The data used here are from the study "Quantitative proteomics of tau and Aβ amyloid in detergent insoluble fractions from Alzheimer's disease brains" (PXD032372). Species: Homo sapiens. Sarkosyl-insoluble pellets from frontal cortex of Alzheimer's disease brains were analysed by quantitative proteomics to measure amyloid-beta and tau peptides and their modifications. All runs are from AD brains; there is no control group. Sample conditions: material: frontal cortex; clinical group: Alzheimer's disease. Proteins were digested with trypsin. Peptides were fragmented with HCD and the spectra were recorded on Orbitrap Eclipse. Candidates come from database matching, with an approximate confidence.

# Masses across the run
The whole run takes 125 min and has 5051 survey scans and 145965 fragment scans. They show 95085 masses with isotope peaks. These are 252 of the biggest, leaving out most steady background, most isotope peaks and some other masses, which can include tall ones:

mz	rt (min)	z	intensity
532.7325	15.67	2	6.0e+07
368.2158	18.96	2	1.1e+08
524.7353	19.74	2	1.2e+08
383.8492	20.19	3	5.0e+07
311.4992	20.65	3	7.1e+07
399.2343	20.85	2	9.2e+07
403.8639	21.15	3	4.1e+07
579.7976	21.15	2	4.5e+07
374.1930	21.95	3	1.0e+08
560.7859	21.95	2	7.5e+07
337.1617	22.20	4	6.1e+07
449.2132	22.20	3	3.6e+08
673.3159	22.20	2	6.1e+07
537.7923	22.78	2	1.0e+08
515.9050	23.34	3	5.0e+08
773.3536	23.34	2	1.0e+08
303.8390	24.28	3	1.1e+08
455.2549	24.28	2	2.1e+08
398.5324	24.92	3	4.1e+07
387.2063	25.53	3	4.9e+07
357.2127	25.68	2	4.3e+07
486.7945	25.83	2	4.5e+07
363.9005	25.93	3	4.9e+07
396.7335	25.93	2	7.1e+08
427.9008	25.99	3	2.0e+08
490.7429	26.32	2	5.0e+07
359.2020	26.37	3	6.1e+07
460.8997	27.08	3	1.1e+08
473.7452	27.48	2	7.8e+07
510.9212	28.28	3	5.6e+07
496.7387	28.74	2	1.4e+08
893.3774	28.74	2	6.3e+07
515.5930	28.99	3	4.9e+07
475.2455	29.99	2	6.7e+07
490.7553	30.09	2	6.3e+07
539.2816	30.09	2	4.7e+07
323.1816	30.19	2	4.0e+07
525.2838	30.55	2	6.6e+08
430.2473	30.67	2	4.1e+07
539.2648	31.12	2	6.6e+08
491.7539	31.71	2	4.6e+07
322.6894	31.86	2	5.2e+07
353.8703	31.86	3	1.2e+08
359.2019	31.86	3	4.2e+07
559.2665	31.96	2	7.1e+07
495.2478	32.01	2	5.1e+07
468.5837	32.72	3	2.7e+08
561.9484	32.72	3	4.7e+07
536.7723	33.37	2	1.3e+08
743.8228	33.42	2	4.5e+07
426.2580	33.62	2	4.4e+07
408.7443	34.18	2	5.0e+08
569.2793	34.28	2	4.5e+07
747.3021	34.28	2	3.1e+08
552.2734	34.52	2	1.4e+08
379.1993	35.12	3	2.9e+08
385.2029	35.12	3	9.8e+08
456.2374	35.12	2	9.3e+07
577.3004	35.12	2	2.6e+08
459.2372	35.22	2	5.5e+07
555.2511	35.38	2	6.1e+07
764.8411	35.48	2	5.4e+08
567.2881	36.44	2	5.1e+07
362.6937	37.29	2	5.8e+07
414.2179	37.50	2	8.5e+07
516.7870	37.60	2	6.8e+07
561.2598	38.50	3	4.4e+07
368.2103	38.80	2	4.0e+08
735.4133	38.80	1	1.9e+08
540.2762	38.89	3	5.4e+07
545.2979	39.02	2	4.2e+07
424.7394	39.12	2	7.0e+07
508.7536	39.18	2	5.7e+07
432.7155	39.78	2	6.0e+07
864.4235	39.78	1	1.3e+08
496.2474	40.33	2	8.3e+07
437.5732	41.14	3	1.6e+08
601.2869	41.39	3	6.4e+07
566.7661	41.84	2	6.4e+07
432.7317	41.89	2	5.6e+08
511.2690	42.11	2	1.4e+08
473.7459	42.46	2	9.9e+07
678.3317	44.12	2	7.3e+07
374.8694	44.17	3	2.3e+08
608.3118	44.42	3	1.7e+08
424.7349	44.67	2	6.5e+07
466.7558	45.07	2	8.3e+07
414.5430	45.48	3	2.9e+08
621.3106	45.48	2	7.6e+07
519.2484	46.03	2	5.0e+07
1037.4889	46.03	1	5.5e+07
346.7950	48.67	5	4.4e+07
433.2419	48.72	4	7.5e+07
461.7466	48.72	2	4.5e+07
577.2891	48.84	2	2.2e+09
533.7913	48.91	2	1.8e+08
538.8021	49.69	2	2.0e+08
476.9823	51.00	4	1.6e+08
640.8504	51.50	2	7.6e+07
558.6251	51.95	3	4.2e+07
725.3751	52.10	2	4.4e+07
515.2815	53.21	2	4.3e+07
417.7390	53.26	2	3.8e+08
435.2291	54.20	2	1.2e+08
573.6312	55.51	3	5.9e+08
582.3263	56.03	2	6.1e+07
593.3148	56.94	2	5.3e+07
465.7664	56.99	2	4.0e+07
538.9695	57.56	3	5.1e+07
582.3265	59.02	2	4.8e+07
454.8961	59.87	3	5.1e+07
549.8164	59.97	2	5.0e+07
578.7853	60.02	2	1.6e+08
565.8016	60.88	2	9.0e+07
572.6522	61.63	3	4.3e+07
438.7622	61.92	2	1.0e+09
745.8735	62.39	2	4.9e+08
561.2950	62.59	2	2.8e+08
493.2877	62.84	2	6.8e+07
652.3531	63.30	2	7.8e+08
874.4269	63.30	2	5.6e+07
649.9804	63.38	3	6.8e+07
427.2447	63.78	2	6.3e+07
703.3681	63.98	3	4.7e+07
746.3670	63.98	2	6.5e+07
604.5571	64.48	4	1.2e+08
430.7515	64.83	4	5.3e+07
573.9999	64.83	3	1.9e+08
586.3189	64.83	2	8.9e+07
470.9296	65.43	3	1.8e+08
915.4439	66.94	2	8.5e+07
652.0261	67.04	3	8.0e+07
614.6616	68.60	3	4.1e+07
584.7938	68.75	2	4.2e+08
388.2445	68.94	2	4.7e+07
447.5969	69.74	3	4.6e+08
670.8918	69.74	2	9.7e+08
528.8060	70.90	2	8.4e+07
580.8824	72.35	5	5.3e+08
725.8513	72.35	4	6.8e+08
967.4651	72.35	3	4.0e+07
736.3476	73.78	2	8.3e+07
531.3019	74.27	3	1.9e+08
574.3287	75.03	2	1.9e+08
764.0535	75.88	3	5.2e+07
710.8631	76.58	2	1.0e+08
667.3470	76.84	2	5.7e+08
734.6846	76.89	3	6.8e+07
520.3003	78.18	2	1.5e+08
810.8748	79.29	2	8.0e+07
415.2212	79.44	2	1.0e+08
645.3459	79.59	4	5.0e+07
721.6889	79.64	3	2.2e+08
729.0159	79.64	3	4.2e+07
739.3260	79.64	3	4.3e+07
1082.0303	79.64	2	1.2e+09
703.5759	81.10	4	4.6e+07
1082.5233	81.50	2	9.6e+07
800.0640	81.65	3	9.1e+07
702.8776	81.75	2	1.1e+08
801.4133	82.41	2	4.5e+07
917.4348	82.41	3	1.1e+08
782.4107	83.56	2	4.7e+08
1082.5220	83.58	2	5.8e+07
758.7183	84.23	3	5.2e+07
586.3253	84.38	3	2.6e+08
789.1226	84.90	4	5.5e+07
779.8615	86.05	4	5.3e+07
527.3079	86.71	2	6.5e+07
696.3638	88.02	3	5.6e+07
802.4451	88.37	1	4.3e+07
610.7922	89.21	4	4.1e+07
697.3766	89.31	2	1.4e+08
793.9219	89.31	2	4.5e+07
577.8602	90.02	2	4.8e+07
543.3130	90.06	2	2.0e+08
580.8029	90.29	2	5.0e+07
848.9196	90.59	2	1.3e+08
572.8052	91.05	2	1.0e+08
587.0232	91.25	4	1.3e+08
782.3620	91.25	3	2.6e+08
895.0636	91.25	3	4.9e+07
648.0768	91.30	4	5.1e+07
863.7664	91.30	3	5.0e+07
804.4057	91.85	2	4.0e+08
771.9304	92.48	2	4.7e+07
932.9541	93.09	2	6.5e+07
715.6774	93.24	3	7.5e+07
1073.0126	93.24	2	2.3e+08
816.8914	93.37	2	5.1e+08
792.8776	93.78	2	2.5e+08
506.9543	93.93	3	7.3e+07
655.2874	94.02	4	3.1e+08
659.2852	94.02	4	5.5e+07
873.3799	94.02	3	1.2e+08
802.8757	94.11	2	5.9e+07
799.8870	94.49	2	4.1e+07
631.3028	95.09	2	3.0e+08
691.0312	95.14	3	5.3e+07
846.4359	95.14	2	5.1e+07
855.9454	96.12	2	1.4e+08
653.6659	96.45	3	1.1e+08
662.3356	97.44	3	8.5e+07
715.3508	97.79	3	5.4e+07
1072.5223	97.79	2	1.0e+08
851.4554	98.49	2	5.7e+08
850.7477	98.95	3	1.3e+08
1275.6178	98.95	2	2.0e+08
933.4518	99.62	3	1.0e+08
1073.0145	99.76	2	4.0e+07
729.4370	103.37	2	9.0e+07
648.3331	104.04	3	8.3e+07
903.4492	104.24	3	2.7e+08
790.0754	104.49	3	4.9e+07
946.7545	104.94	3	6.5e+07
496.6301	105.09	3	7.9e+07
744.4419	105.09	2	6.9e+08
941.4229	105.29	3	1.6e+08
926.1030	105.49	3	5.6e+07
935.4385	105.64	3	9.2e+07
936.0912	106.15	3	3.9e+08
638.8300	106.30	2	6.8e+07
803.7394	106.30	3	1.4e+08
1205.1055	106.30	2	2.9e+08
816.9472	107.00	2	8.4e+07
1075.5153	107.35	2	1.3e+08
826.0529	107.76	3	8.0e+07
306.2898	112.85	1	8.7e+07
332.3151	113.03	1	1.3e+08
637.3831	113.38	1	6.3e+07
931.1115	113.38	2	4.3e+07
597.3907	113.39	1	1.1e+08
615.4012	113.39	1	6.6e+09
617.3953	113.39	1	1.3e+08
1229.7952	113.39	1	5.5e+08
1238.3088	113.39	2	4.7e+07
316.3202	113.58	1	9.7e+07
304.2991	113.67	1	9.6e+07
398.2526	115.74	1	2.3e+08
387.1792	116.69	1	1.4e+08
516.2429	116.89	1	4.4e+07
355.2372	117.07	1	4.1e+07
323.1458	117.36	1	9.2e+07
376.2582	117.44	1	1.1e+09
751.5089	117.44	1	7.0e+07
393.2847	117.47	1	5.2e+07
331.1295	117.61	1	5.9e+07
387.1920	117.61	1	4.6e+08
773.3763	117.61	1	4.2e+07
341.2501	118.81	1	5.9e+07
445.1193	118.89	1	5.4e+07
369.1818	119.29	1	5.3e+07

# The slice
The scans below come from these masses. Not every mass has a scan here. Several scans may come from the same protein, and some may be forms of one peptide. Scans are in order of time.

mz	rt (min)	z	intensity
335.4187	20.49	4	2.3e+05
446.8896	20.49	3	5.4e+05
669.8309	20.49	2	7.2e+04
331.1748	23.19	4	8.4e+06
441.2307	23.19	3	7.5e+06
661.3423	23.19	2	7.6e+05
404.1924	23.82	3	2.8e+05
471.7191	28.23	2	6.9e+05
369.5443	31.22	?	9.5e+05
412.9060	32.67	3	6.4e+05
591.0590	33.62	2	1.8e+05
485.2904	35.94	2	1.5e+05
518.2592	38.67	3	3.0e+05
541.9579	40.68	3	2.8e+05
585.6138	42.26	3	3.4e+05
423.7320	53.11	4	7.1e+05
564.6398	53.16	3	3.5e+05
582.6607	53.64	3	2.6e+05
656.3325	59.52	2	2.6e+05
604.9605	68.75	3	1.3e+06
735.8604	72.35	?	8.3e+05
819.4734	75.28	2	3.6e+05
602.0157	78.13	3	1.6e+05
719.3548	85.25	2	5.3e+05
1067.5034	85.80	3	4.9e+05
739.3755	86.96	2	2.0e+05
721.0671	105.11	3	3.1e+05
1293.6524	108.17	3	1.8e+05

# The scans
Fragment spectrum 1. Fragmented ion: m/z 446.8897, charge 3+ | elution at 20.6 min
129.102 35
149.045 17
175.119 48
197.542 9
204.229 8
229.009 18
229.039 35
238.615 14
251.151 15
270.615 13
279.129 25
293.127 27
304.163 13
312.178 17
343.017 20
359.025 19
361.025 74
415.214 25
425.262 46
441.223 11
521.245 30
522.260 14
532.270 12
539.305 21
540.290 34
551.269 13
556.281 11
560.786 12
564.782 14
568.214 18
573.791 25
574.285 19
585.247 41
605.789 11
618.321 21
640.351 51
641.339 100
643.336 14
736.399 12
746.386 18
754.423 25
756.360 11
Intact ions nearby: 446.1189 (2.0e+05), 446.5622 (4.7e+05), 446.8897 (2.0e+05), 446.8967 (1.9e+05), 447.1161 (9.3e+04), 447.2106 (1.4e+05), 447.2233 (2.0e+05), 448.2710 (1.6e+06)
Peak annotations:
ion	m/z
y(1) +R	175.119
y(2) +H	312.178
y(3) +L	425.262
y(4) +N[+0.9840]	540.290
y(5) +T	641.339
y(6) +L	754.423
y(9) 2+ +GDH	532.270
y(10) 2+ +M[+15.9949]	605.789
b(5)	585.247
b(5) 2+	293.127
y(10)-CH4SO 2+	573.791
b(5)-CH4SO	521.245
Shortlist: {"KM[+15.9949]GDHLTN[+0.9840]LHR": "98%"}
From: Ferritin light chain (FTL, P02792)

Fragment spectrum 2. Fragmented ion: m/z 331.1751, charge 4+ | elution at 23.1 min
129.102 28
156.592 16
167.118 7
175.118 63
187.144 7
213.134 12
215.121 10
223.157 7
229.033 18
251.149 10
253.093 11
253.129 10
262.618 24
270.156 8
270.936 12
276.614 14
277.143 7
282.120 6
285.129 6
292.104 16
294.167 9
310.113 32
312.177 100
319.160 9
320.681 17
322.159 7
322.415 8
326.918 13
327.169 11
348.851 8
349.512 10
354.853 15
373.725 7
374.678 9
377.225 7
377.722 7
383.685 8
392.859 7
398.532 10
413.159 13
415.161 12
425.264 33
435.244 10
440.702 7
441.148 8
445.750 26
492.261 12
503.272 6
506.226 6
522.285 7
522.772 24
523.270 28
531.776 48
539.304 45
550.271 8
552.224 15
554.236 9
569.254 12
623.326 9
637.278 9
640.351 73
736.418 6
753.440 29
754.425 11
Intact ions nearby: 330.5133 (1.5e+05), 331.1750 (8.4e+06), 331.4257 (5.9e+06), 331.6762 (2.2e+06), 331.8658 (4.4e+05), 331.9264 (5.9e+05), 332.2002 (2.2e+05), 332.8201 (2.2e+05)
Against scan 1, the neutral mass is about 16.98 Da lighter. Recurring here: scan 1's y(1), y(2) and y(3).
Peak annotations:
ion	m/z
y(1) +R	175.118
y(2) +H	312.177
y(2) 2+	156.592
y(3) +L	425.264
y(3) 2+	213.134
y(4) +N	539.304
y(4) 2+	270.156
y(5) +T	640.351
y(5) 2+	320.681
y(6) +L	753.440
y(6) 2+	377.225
y(7) 2+ +H	445.750
y(8) 2+ +D	503.272
y(9) 2+ +G	531.776
y(9) 3+	354.853
y(10) 3+ +M	398.532
b(5)	569.254
b(5) 2+	285.129
y(2)-H2O	294.167
y(4)-NH3	522.285
y(5)-NH3	623.326
y(6)-NH3	736.418
y(9)-H2O 2+	522.772
y(9)-NH3 2+	523.270
b(4)-NH3	415.161
b(5)-NH3	552.224
b(5)-NH3 2+	276.614
b(7)-NH3 2+	383.685
b(8)-NH3 2+	440.702
prec-NH3 4+	326.918
int HL-CO	223.157
int HL	251.149
int DH	253.093
int GDH	310.113
prec-NH3 4+ isotope	327.169
Shortlist: {"KMGDHLTNLHR": "99%"}
From: Ferritin light chain (FTL, P02792)

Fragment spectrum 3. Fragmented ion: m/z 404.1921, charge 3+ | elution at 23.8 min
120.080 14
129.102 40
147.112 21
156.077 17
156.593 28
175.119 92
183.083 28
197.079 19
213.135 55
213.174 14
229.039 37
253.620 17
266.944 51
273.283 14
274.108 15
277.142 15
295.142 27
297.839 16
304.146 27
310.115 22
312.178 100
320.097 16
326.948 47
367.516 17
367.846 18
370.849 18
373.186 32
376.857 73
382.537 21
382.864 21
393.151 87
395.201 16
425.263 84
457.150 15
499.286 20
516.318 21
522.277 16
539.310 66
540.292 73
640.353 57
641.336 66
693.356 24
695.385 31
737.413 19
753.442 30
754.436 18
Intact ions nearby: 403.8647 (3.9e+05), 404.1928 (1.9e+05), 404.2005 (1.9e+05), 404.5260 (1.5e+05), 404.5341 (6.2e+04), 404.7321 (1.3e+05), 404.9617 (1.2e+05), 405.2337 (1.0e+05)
Relative to scan 1, the neutral mass is about 128.09 Da lighter. Shared peaks include that scan's y(1), y(2), y(3), y(4) and y(5). Moved by the same mass: that scan's b(5) to 457.150 (b(4) here).
Peak annotations:
ion	m/z
y(1) +R	175.119
y(2) +H	312.178
y(2) 2+	156.593
y(3) +L	425.263
y(3) 2+	213.135
y(4) +N[+0.9840]	540.292
y(5) +T	641.336
b(4)	457.150
y(4)-H2O	522.277
b(4)-CH4SO	393.151
int GDH	310.115
Shortlist: {"M[+15.9949]GDHLTN[+0.9840]LHR": "85%", "something unlisted": "15%"}
From: Ferritin light chain (FTL, P02792)

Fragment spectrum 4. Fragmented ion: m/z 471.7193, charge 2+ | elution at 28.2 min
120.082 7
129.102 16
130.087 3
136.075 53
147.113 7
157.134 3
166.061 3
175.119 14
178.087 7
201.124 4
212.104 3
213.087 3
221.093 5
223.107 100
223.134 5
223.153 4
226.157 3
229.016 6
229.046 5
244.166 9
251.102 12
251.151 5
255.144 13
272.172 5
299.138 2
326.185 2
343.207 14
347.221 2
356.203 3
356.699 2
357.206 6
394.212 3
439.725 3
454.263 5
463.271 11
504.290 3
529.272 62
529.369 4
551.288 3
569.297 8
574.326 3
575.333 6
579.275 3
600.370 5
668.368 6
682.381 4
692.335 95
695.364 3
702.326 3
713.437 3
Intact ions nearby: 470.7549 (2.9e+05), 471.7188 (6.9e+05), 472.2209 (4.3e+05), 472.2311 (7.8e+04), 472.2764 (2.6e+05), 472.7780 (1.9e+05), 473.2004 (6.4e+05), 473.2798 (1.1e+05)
Peak annotations:
ion	m/z
y(1) +R	175.119
y(2) +P	272.172
y(3) +A	343.207
y(5) +GE	529.272
y(6) +Y	692.335
b(2) +SY	251.102
y(2)-NH3	255.144
y(3)-NH3	326.185
a(2)	223.107
int YG	221.093
immonium Y	136.075
Shortlist: {"SYYGEAPR": "99%"}
From: Apical junction component 1 homolog (AJM1, C9J069)

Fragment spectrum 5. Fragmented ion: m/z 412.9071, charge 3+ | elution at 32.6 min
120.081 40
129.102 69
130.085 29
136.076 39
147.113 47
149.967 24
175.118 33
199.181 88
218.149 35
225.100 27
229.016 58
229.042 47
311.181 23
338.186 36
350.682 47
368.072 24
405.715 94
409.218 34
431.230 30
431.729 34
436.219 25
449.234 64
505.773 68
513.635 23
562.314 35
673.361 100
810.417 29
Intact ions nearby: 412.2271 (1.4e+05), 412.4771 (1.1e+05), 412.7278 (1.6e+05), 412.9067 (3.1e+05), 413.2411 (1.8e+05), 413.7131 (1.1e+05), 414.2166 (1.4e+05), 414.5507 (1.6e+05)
Peak annotations:
ion	m/z
y(1) +K	147.113
y(2) +A	218.149
y(7)	673.361
y(8) +H	810.417
y(8) 2+	405.715
y(9) 2+ +S	449.234
y(10) 2+ +L	505.773
y(11) 2+ +L	562.314
y(1)-H2O	129.102
y(1)-NH3	130.085
a(2)	199.181
int SH	225.100
Shortlist: {"LLLSHGANVNAK": "99%"}
From: Protein phosphatase 1 regulatory inhibitor subunit 16B (PPP1R16B, Q96T49)

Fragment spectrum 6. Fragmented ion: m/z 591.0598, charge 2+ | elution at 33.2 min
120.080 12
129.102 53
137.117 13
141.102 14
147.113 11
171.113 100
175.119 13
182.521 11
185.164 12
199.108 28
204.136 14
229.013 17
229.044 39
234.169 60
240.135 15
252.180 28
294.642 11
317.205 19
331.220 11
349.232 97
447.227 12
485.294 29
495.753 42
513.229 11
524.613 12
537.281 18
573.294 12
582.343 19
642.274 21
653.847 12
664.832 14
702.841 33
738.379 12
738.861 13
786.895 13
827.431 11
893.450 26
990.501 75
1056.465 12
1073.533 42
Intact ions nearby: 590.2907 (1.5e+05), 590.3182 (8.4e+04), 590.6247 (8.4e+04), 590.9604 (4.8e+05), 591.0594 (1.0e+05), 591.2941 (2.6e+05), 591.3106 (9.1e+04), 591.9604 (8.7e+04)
Peak annotations: no ion series assigned
Shortlist: unassigned

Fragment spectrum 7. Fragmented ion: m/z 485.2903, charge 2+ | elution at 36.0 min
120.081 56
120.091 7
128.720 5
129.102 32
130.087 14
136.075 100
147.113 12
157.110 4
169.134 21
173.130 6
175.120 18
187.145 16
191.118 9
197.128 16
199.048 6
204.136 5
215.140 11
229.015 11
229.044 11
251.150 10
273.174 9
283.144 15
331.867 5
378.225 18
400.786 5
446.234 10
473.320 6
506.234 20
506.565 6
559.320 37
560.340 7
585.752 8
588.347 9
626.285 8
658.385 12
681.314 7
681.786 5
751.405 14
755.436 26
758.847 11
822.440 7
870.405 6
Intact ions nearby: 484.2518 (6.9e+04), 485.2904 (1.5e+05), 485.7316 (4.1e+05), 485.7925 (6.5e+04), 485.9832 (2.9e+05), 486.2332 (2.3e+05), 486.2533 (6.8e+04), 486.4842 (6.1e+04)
Peak annotations:
ion	m/z
y(1) +K	147.113
y(2) +G	204.136
y(5) +GQG	446.234
y(6) +I	559.320
y(7) +V	658.385
y(8) +P	755.436
y(8) 2+	378.225
b(2) +IT	215.140
y(1)-H2O	129.102
y(1)-NH3	130.087
b(2)-H2O	197.128
a(2)	187.145
Shortlist: {"ITPVIGQGGK": "99%"}
From: High affinity cAMP-specific and IBMX-insensitive 3',5'-cyclic phosphodiesterase 8B (PDE8B, O95263)

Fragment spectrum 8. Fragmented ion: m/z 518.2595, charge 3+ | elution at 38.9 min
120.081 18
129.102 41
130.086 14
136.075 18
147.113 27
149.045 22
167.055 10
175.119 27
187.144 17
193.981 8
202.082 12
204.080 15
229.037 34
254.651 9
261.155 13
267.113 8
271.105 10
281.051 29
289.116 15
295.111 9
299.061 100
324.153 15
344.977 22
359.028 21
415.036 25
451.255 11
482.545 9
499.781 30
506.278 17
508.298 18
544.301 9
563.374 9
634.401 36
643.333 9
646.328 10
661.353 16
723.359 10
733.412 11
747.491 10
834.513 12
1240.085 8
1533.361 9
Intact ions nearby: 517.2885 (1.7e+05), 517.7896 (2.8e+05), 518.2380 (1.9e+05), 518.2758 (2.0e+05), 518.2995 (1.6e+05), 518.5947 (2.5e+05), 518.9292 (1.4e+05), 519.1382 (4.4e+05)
Peak annotations:
ion	m/z
y(1) +R	175.119
y(4) +PHV	508.298
y(4) 2+	254.651
y(7) +GPA	733.412
y(9) 2+ +PA	451.255
y(10) 2+ +P	499.781
y(13) 2+ +PPE	661.353
a(2)	204.080
Shortlist: {"C[+57.0215]APPEPPAGPAPHVR": "90%"}
From: Apical junction component 1 homolog (AJM1, C9J069)

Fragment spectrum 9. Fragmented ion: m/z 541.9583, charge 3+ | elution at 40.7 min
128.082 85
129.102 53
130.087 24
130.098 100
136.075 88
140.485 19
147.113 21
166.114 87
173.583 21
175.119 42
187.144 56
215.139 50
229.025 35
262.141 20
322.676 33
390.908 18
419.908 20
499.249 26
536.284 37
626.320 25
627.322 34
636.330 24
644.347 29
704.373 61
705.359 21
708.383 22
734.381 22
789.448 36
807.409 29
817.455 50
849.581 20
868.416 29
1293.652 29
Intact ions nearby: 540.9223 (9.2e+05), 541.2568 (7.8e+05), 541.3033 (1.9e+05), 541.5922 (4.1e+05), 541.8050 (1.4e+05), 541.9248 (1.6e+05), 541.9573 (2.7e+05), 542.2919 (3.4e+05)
Peak annotations:
ion	m/z
y(1) +R	175.119
y(2) 2+ +R	166.114
y(5) +PTD	644.347
y(5) 2+	322.676
y(6) +Y	807.409
y(12) 2+	734.381
b(6)	704.373
b(7) +I	817.455
b(11)	1293.652
y(5)-NH3	627.322
prec-NH3 3+	536.284
int TI-CO	187.144
int TI	215.139
immonium Y	136.075
Shortlist: {"RFTPTTIYPTDRR": "99%"}
From: Apical junction component 1 homolog (AJM1, C9J069)

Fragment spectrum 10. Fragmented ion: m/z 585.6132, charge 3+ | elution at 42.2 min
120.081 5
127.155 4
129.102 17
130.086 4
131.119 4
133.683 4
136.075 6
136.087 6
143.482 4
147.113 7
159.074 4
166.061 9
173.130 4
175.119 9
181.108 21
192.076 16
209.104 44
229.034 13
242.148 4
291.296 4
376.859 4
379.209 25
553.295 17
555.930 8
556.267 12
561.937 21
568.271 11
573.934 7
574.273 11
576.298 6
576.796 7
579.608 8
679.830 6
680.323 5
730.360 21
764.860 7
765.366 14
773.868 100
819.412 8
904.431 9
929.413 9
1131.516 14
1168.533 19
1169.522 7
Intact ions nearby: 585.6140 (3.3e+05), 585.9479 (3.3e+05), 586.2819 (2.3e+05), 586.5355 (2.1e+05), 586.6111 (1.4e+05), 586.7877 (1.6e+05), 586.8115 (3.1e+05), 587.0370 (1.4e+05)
Peak annotations:
ion	m/z
y(1) +R	175.119
y(3) +FG	379.209
y(9)	1131.516
y(11) 2+ +AR	679.830
y(12) 2+ +T	730.360
y(13) 2+ +S	773.868
y(14) 3+ +H	561.937
b(2) +AH	209.104
y(13)-H2O 2+	764.860
a(2)	181.108
prec-H2O 3+	579.608
immonium F	120.081
immonium Y	136.075
Shortlist: {"AHSTARPFYTEDFGR": "90%"}
From: Apical junction component 1 homolog (AJM1, C9J069)

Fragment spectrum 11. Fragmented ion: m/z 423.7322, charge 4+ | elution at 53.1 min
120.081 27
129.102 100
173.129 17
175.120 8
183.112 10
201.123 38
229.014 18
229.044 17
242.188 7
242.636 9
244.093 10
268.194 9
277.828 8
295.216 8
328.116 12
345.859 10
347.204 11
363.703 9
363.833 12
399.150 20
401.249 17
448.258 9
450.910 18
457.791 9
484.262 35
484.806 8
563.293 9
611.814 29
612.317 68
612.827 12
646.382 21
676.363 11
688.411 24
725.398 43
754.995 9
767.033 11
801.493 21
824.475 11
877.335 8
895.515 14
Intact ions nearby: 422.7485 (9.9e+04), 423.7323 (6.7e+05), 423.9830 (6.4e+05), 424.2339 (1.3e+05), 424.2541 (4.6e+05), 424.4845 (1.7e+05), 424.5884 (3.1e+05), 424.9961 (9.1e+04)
Peak annotations:
ion	m/z
y(1) +R	175.120
y(3) +AT	347.204
y(4) +H	484.262
y(4) 2+	242.636
y(5) +Q	612.317
y(6) +L	725.398
y(7) +V	824.475
y(8) +A	895.515
y(8) 2+	448.258
y(10) 2+ +DD	563.293
y(11) 2+ +P	611.814
y(12) 3+ +K	450.910
a(2)	201.123
int IK	242.188
int PDD	328.116
int PDDA	399.150
Shortlist: {"LDIKPDDAVLQHATR": "99%"}
From: Apical junction component 1 homolog (AJM1, C9J069)

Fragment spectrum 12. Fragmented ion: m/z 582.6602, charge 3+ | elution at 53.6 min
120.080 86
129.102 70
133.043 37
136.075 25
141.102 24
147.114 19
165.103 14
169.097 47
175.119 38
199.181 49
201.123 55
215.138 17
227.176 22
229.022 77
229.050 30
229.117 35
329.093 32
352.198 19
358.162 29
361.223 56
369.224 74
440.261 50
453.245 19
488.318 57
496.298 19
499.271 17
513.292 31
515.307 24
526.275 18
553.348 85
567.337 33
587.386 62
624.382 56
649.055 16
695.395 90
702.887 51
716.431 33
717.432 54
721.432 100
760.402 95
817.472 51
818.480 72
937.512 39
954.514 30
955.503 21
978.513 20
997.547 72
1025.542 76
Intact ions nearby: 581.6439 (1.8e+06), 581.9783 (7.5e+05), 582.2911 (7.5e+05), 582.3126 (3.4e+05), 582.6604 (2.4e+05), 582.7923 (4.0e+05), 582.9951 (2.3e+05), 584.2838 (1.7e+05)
Peak annotations:
ion	m/z
y(1) +R	175.119
y(3) +PP	369.224
y(4) +A	440.261
y(5) +L	553.348
y(6) +A	624.382
y(7) +P	721.432
y(7) 2+	361.223
y(15) 2+	702.887
y(16) 2+ +D	760.402
b(2) +LL	227.176
b(10)	954.514
b(11) +A	1025.542
y(3)-NH3	352.198
a(2)	199.181
a(11)	997.547
Shortlist: {"LLDSRPAGSGAPALAPPR": "99%"}
From: Apical junction component 1 homolog (AJM1, C9J069)
Likely also present: EGC[+57.0215]TEVSLLR (2+, m/z 582.29): y(4) 488.318, y(5) 587.386, y(6) 716.431, y(7) 817.472

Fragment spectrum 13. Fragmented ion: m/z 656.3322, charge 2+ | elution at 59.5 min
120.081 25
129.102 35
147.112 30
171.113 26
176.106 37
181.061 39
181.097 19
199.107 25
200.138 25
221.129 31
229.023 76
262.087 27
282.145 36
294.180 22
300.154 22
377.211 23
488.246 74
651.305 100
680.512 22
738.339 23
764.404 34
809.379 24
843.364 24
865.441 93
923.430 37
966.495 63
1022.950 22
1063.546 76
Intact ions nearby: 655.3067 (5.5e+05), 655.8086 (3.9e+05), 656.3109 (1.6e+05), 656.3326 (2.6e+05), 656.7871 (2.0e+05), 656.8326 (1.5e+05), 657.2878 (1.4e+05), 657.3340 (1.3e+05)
Peak annotations:
ion	m/z
y(4)	488.246
y(5) +Y	651.305
y(6) +I	764.404
y(7) +T	865.441
y(8) +T	966.495
y(9) +P	1063.546
a(2)	221.129
int TP-CO	171.113
int TP-H2O	181.097
int TP	199.107
int TPT-H2O	282.145
int TPT	300.154
immonium F	120.081
Shortlist: {"FTPTTIYPTDR": "99%"}
From: Apical junction component 1 homolog (AJM1, C9J069)

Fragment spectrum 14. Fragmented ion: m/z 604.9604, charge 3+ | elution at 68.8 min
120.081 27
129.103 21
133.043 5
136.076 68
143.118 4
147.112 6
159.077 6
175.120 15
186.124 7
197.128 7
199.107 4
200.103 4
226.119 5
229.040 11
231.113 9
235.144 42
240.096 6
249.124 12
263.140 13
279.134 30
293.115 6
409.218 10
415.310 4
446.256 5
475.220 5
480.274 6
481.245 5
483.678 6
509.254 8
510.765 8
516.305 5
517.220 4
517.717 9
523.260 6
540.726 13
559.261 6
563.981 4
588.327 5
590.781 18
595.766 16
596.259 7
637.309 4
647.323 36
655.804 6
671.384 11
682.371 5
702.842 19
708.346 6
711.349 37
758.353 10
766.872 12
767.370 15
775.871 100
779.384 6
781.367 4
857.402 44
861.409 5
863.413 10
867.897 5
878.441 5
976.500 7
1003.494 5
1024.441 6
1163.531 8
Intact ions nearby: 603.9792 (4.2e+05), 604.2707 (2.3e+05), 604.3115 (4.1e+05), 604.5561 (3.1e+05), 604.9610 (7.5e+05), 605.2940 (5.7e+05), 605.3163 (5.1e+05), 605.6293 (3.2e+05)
Peak annotations:
ion	m/z
y(1) +R	175.120
y(4) +ANR	516.305
y(8) 2+	510.765
y(9) 2+ +C[+57.0215]	590.781
y(10) 2+ +L	647.323
y(11) 2+ +Q	711.349
y(12) 2+ +E	775.871
y(13) 2+ +Y	857.402
b(2) +VY	263.140
y(8)-NH3	1003.494
y(9)-NH3	1163.531
y(11)-NH3 2+	702.842
y(12)-H2O 2+	766.872
y(12)-NH3 2+	767.370
a(2)	235.144
int YE	293.115
immonium F	120.081
immonium C(cam)	133.043
immonium Y	136.076
Shortlist: {"VYEQLC[+57.0215]EFVEANRR": "99%"}
From: Apical junction component 1 homolog (AJM1, C9J069)
Likely also present: QLFHPEQLITGKEDAANNYAR (4+, m/z 604.55): y(3) 409.218, y(4) 523.260, y(5) 637.309, y(6) 708.346, y(7) 779.384

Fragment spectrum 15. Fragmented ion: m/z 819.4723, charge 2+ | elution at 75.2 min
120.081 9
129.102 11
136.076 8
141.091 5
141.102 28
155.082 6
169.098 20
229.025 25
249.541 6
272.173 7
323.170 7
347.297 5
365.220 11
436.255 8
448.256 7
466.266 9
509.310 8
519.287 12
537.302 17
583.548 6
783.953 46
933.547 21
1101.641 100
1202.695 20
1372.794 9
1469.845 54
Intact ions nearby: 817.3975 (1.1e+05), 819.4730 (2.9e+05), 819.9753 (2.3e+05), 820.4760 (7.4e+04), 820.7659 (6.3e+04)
Peak annotations:
ion	m/z
y(2) +PR	272.173
y(9)	933.547
y(11) +PA	1101.641
y(12) +T	1202.695
y(14) +GL	1372.794
y(15) +P	1469.845
y(16) 2+ +P	783.953
b(2) +AP	169.098
b(4) +PG	323.170
b(5) +L	436.255
b(6) +T	537.302
b(6)-H2O	519.287
a(2)	141.102
a(6)	509.310
int PG	155.082
int PPGL	365.220
int PPGLT	466.266
Shortlist: {"APPGLTPAPASPPVLPR": "99%"}
From: Apical junction component 1 homolog (AJM1, C9J069)

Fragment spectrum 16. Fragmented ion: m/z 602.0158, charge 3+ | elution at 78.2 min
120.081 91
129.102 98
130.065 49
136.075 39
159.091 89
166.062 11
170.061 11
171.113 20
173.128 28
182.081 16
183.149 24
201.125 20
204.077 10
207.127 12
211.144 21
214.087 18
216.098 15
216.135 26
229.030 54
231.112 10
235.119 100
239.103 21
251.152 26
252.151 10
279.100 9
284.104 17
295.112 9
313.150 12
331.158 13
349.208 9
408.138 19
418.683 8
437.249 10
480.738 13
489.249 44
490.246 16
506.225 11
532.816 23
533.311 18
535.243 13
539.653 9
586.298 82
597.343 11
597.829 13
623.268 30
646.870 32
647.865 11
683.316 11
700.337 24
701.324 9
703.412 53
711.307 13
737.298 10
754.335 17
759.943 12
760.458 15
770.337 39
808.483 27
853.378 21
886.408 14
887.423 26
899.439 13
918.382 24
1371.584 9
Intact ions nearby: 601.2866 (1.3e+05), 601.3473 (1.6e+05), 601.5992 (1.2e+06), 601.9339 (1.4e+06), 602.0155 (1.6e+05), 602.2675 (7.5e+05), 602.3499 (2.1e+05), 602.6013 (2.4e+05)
Peak annotations:
ion	m/z
y(9) 2+	532.816
y(11) 2+ +VE	646.870
y(12) 2+ +L	703.412
y(14) 2+ +PL	808.483
Shortlist: {"STPLLVEPLPESPLRR": "90%"}
From: PDZ domain-containing protein 4 (PDZD4, Q76G19)

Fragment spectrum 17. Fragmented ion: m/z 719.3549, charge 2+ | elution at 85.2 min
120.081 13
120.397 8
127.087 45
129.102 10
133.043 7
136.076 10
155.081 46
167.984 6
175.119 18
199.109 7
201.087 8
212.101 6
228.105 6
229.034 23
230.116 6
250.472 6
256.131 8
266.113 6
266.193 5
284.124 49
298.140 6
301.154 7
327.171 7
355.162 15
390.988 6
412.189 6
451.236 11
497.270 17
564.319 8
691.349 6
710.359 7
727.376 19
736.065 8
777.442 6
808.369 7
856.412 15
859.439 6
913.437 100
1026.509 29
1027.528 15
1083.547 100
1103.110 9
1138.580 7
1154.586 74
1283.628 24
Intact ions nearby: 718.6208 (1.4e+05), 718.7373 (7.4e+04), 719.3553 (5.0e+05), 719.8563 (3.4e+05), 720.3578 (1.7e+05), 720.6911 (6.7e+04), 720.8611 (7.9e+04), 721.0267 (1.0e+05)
Peak annotations:
ion	m/z
y(1) +R	175.119
y(3) +FE	451.236
y(4) +L	564.319
y(5) +Y	727.376
y(6) +E	856.412
y(7) +G	913.437
y(9) +GL	1083.547
y(10) +A	1154.586
y(11) +E	1283.628
b(2) +GP	155.081
b(3) +E	284.124
b(4) +A	355.162
b(5) +G	412.189
b(3)-H2O	266.113
a(2)	127.087
a(3)	256.131
prec-H2O 2+	710.359
int EA	201.087
int PEA	298.140
immonium F	120.081
immonium Y	136.076
Shortlist: {"GPEAGLGEYLFER": "99%"}
From: Ferritin light chain (FTL, P02792)

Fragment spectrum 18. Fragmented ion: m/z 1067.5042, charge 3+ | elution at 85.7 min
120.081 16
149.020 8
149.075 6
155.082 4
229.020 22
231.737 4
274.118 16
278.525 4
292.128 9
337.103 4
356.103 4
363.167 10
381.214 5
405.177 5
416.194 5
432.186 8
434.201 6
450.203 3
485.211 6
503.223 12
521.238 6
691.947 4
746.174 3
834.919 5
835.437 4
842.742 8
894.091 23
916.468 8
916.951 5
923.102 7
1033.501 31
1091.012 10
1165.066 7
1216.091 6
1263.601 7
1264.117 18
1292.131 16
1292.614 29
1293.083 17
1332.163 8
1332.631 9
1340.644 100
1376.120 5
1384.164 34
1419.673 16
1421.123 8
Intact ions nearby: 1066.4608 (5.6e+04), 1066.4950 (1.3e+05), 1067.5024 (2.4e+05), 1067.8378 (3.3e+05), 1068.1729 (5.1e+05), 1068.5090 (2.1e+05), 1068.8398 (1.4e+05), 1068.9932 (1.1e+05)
Peak annotations:
ion	m/z
y(15) 2+	834.919
y(16) 2+ +Y	916.468
y(18) 2+ +AY	1033.501
y(19) 2+ +D	1091.012
y(22) 2+ +PTF	1263.601
y(23) 2+ +G	1292.131
y(24) 2+ +P	1340.644
y(25) 2+ +S	1384.164
y(26) 2+ +A	1419.673
b(3) +GSF	292.128
b(4) +A	363.167
b(5) +A	434.201
b(6) +S	521.238
b(3)-H2O	274.118
b(5)-H2O	416.194
b(6)-H2O	503.223
int PG	155.082
immonium F	120.081
Shortlist: {"GSFAASPGPTFDAYYPRPYPSEELSGPSPR": "90%"}
From: Apical junction component 1 homolog (AJM1, C9J069)

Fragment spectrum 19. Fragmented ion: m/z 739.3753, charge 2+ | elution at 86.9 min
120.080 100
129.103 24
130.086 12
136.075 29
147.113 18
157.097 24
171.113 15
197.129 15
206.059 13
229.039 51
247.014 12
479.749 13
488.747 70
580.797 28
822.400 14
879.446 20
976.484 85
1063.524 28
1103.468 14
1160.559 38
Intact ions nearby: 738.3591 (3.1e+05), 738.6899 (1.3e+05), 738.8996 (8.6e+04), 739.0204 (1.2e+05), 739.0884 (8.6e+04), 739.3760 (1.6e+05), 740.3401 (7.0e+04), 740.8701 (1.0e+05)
Peak annotations:
ion	m/z
y(7)	822.400
y(8) +G	879.446
y(9) +P	976.484
y(9) 2+	488.747
y(10) +S	1063.524
y(11) +P	1160.559
y(11) 2+	580.797
b(2) +LG	171.113
y(9)-H2O 2+	479.749
immonium F	120.080
Shortlist: {"LGFPSPGSADNFLR": "90%"}
From: Apical junction component 1 homolog (AJM1, C9J069)

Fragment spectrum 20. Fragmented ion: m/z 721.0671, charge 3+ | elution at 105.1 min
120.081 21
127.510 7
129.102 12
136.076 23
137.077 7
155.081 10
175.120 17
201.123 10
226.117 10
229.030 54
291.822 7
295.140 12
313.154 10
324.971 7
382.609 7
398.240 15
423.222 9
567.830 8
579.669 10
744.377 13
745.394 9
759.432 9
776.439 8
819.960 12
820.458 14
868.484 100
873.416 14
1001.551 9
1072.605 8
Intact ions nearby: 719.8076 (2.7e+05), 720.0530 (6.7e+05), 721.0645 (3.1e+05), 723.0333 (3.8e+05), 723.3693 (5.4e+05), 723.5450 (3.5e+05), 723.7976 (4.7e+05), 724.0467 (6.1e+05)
Peak annotations:
ion	m/z
y(1) +R	175.120
y(6)	759.432
y(8) +LE	1001.551
y(9) +A	1072.605
y(14) 2+	819.960
y(15) 2+ +P	868.484
b(2) +PG	155.081
b(3) +A	226.117
b(4) +S	313.154
b(4)-H2O	295.140
int SL	201.123
int PPLD	423.222
y(14) 2+ isotope	820.458
Shortlist: {"PGASLPPLDLQALEKELVDR": "90%"}
From: Pyruvate carboxylase, mitochondrial (PC, P11498)

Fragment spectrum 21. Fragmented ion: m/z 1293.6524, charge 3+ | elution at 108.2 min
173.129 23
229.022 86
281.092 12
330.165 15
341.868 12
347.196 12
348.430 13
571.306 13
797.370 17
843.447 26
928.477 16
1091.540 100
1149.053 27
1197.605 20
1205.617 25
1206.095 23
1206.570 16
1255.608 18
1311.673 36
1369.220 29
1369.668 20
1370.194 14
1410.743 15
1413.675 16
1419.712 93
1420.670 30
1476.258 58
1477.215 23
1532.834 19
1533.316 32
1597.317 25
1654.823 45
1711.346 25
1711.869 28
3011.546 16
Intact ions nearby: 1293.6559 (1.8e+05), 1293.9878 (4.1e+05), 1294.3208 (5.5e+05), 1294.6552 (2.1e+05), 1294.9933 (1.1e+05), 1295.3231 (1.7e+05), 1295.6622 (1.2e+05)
Peak annotations:
ion	m/z
y(7)	843.447
y(11)	1197.605
y(13) +SE	1413.675
y(21) 2+	1091.540
y(22) 2+ +D	1149.053
y(25) 2+ +LVI	1311.673
y(27) 2+ +TD	1419.712
y(28) 2+ +I	1476.258
y(30) 2+ +EL	1597.317
y(31) 2+ +D	1654.823
y(32) 2+ +L	1711.346
b(3) +SLE	330.165
b(5) +QL	571.306
b(8) +DEL	928.477
b(7)-H2O	797.370
a(2)	173.129
Shortlist: {"SLEQLDELITDLVIDSRPTAGQASEPAADC[+57.0215]LGPQLR": "90%"}
From: Apical junction component 1 homolog (AJM1, C9J069)

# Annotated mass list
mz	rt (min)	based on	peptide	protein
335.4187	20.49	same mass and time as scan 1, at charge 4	KM[+15.9949]GDHLTN[+0.9840]LHR	FTL
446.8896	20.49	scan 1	KM[+15.9949]GDHLTN[+0.9840]LHR	FTL
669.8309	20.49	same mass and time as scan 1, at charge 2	KM[+15.9949]GDHLTN[+0.9840]LHR	FTL
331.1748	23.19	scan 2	KMGDHLTNLHR	FTL
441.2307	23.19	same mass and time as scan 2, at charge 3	KMGDHLTNLHR	FTL
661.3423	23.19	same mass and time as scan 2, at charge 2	KMGDHLTNLHR	FTL
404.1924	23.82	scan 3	M[+15.9949]GDHLTN[+0.9840]LHR	FTL
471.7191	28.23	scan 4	SYYGEAPR	AJM1
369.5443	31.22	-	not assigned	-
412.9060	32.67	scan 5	LLLSHGANVNAK	PPP1R16B
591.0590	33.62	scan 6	not assigned	-
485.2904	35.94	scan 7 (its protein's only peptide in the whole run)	ITPVIGQGGK	PDE8B (rests on one peptide)
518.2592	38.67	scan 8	C[+57.0215]APPEPPAGPAPHVR	AJM1
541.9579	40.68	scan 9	RFTPTTIYPTDRR	AJM1
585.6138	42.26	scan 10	AHSTARPFYTEDFGR	AJM1
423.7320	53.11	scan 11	LDIKPDDAVLQHATR	AJM1
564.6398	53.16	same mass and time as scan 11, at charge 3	LDIKPDDAVLQHATR	AJM1
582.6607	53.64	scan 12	LLDSRPAGSGAPALAPPR	AJM1
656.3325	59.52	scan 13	FTPTTIYPTDR	AJM1
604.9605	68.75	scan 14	VYEQLC[+57.0215]EFVEANRR	AJM1
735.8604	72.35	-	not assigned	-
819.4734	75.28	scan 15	APPGLTPAPASPPVLPR	AJM1
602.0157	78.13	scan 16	STPLLVEPLPESPLRR	PDZD4
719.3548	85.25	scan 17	GPEAGLGEYLFER	FTL
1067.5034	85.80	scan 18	GSFAASPGPTFDAYYPRPYPSEELSGPSPR	AJM1
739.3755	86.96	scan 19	LGFPSPGSADNFLR	AJM1
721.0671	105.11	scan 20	PGASLPPLDLQALEKELVDR	PC
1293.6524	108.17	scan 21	SLEQLDELITDLVIDSRPTAGQASEPAADC[+57.0215]LGPQLR	AJM1

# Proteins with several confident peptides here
- Scans 1, 2, 3 and 17: 3 peptides of Ferritin light chain (FTL, P02792). These scans cover residues 144-154 and 157-169 of its 175 residues.
- Scans 4, 8, 9, 10, 11, 12, 13, 14, 15, 18, 19 and 21: 12 peptides of Apical junction component 1 homolog (AJM1, C9J069). These scans cover residues 99-115, 171-185, 188-202, 292-321, 343-350, 367-381, 576-611, 613-630, 754-767 and 920-945 of its 976 residues.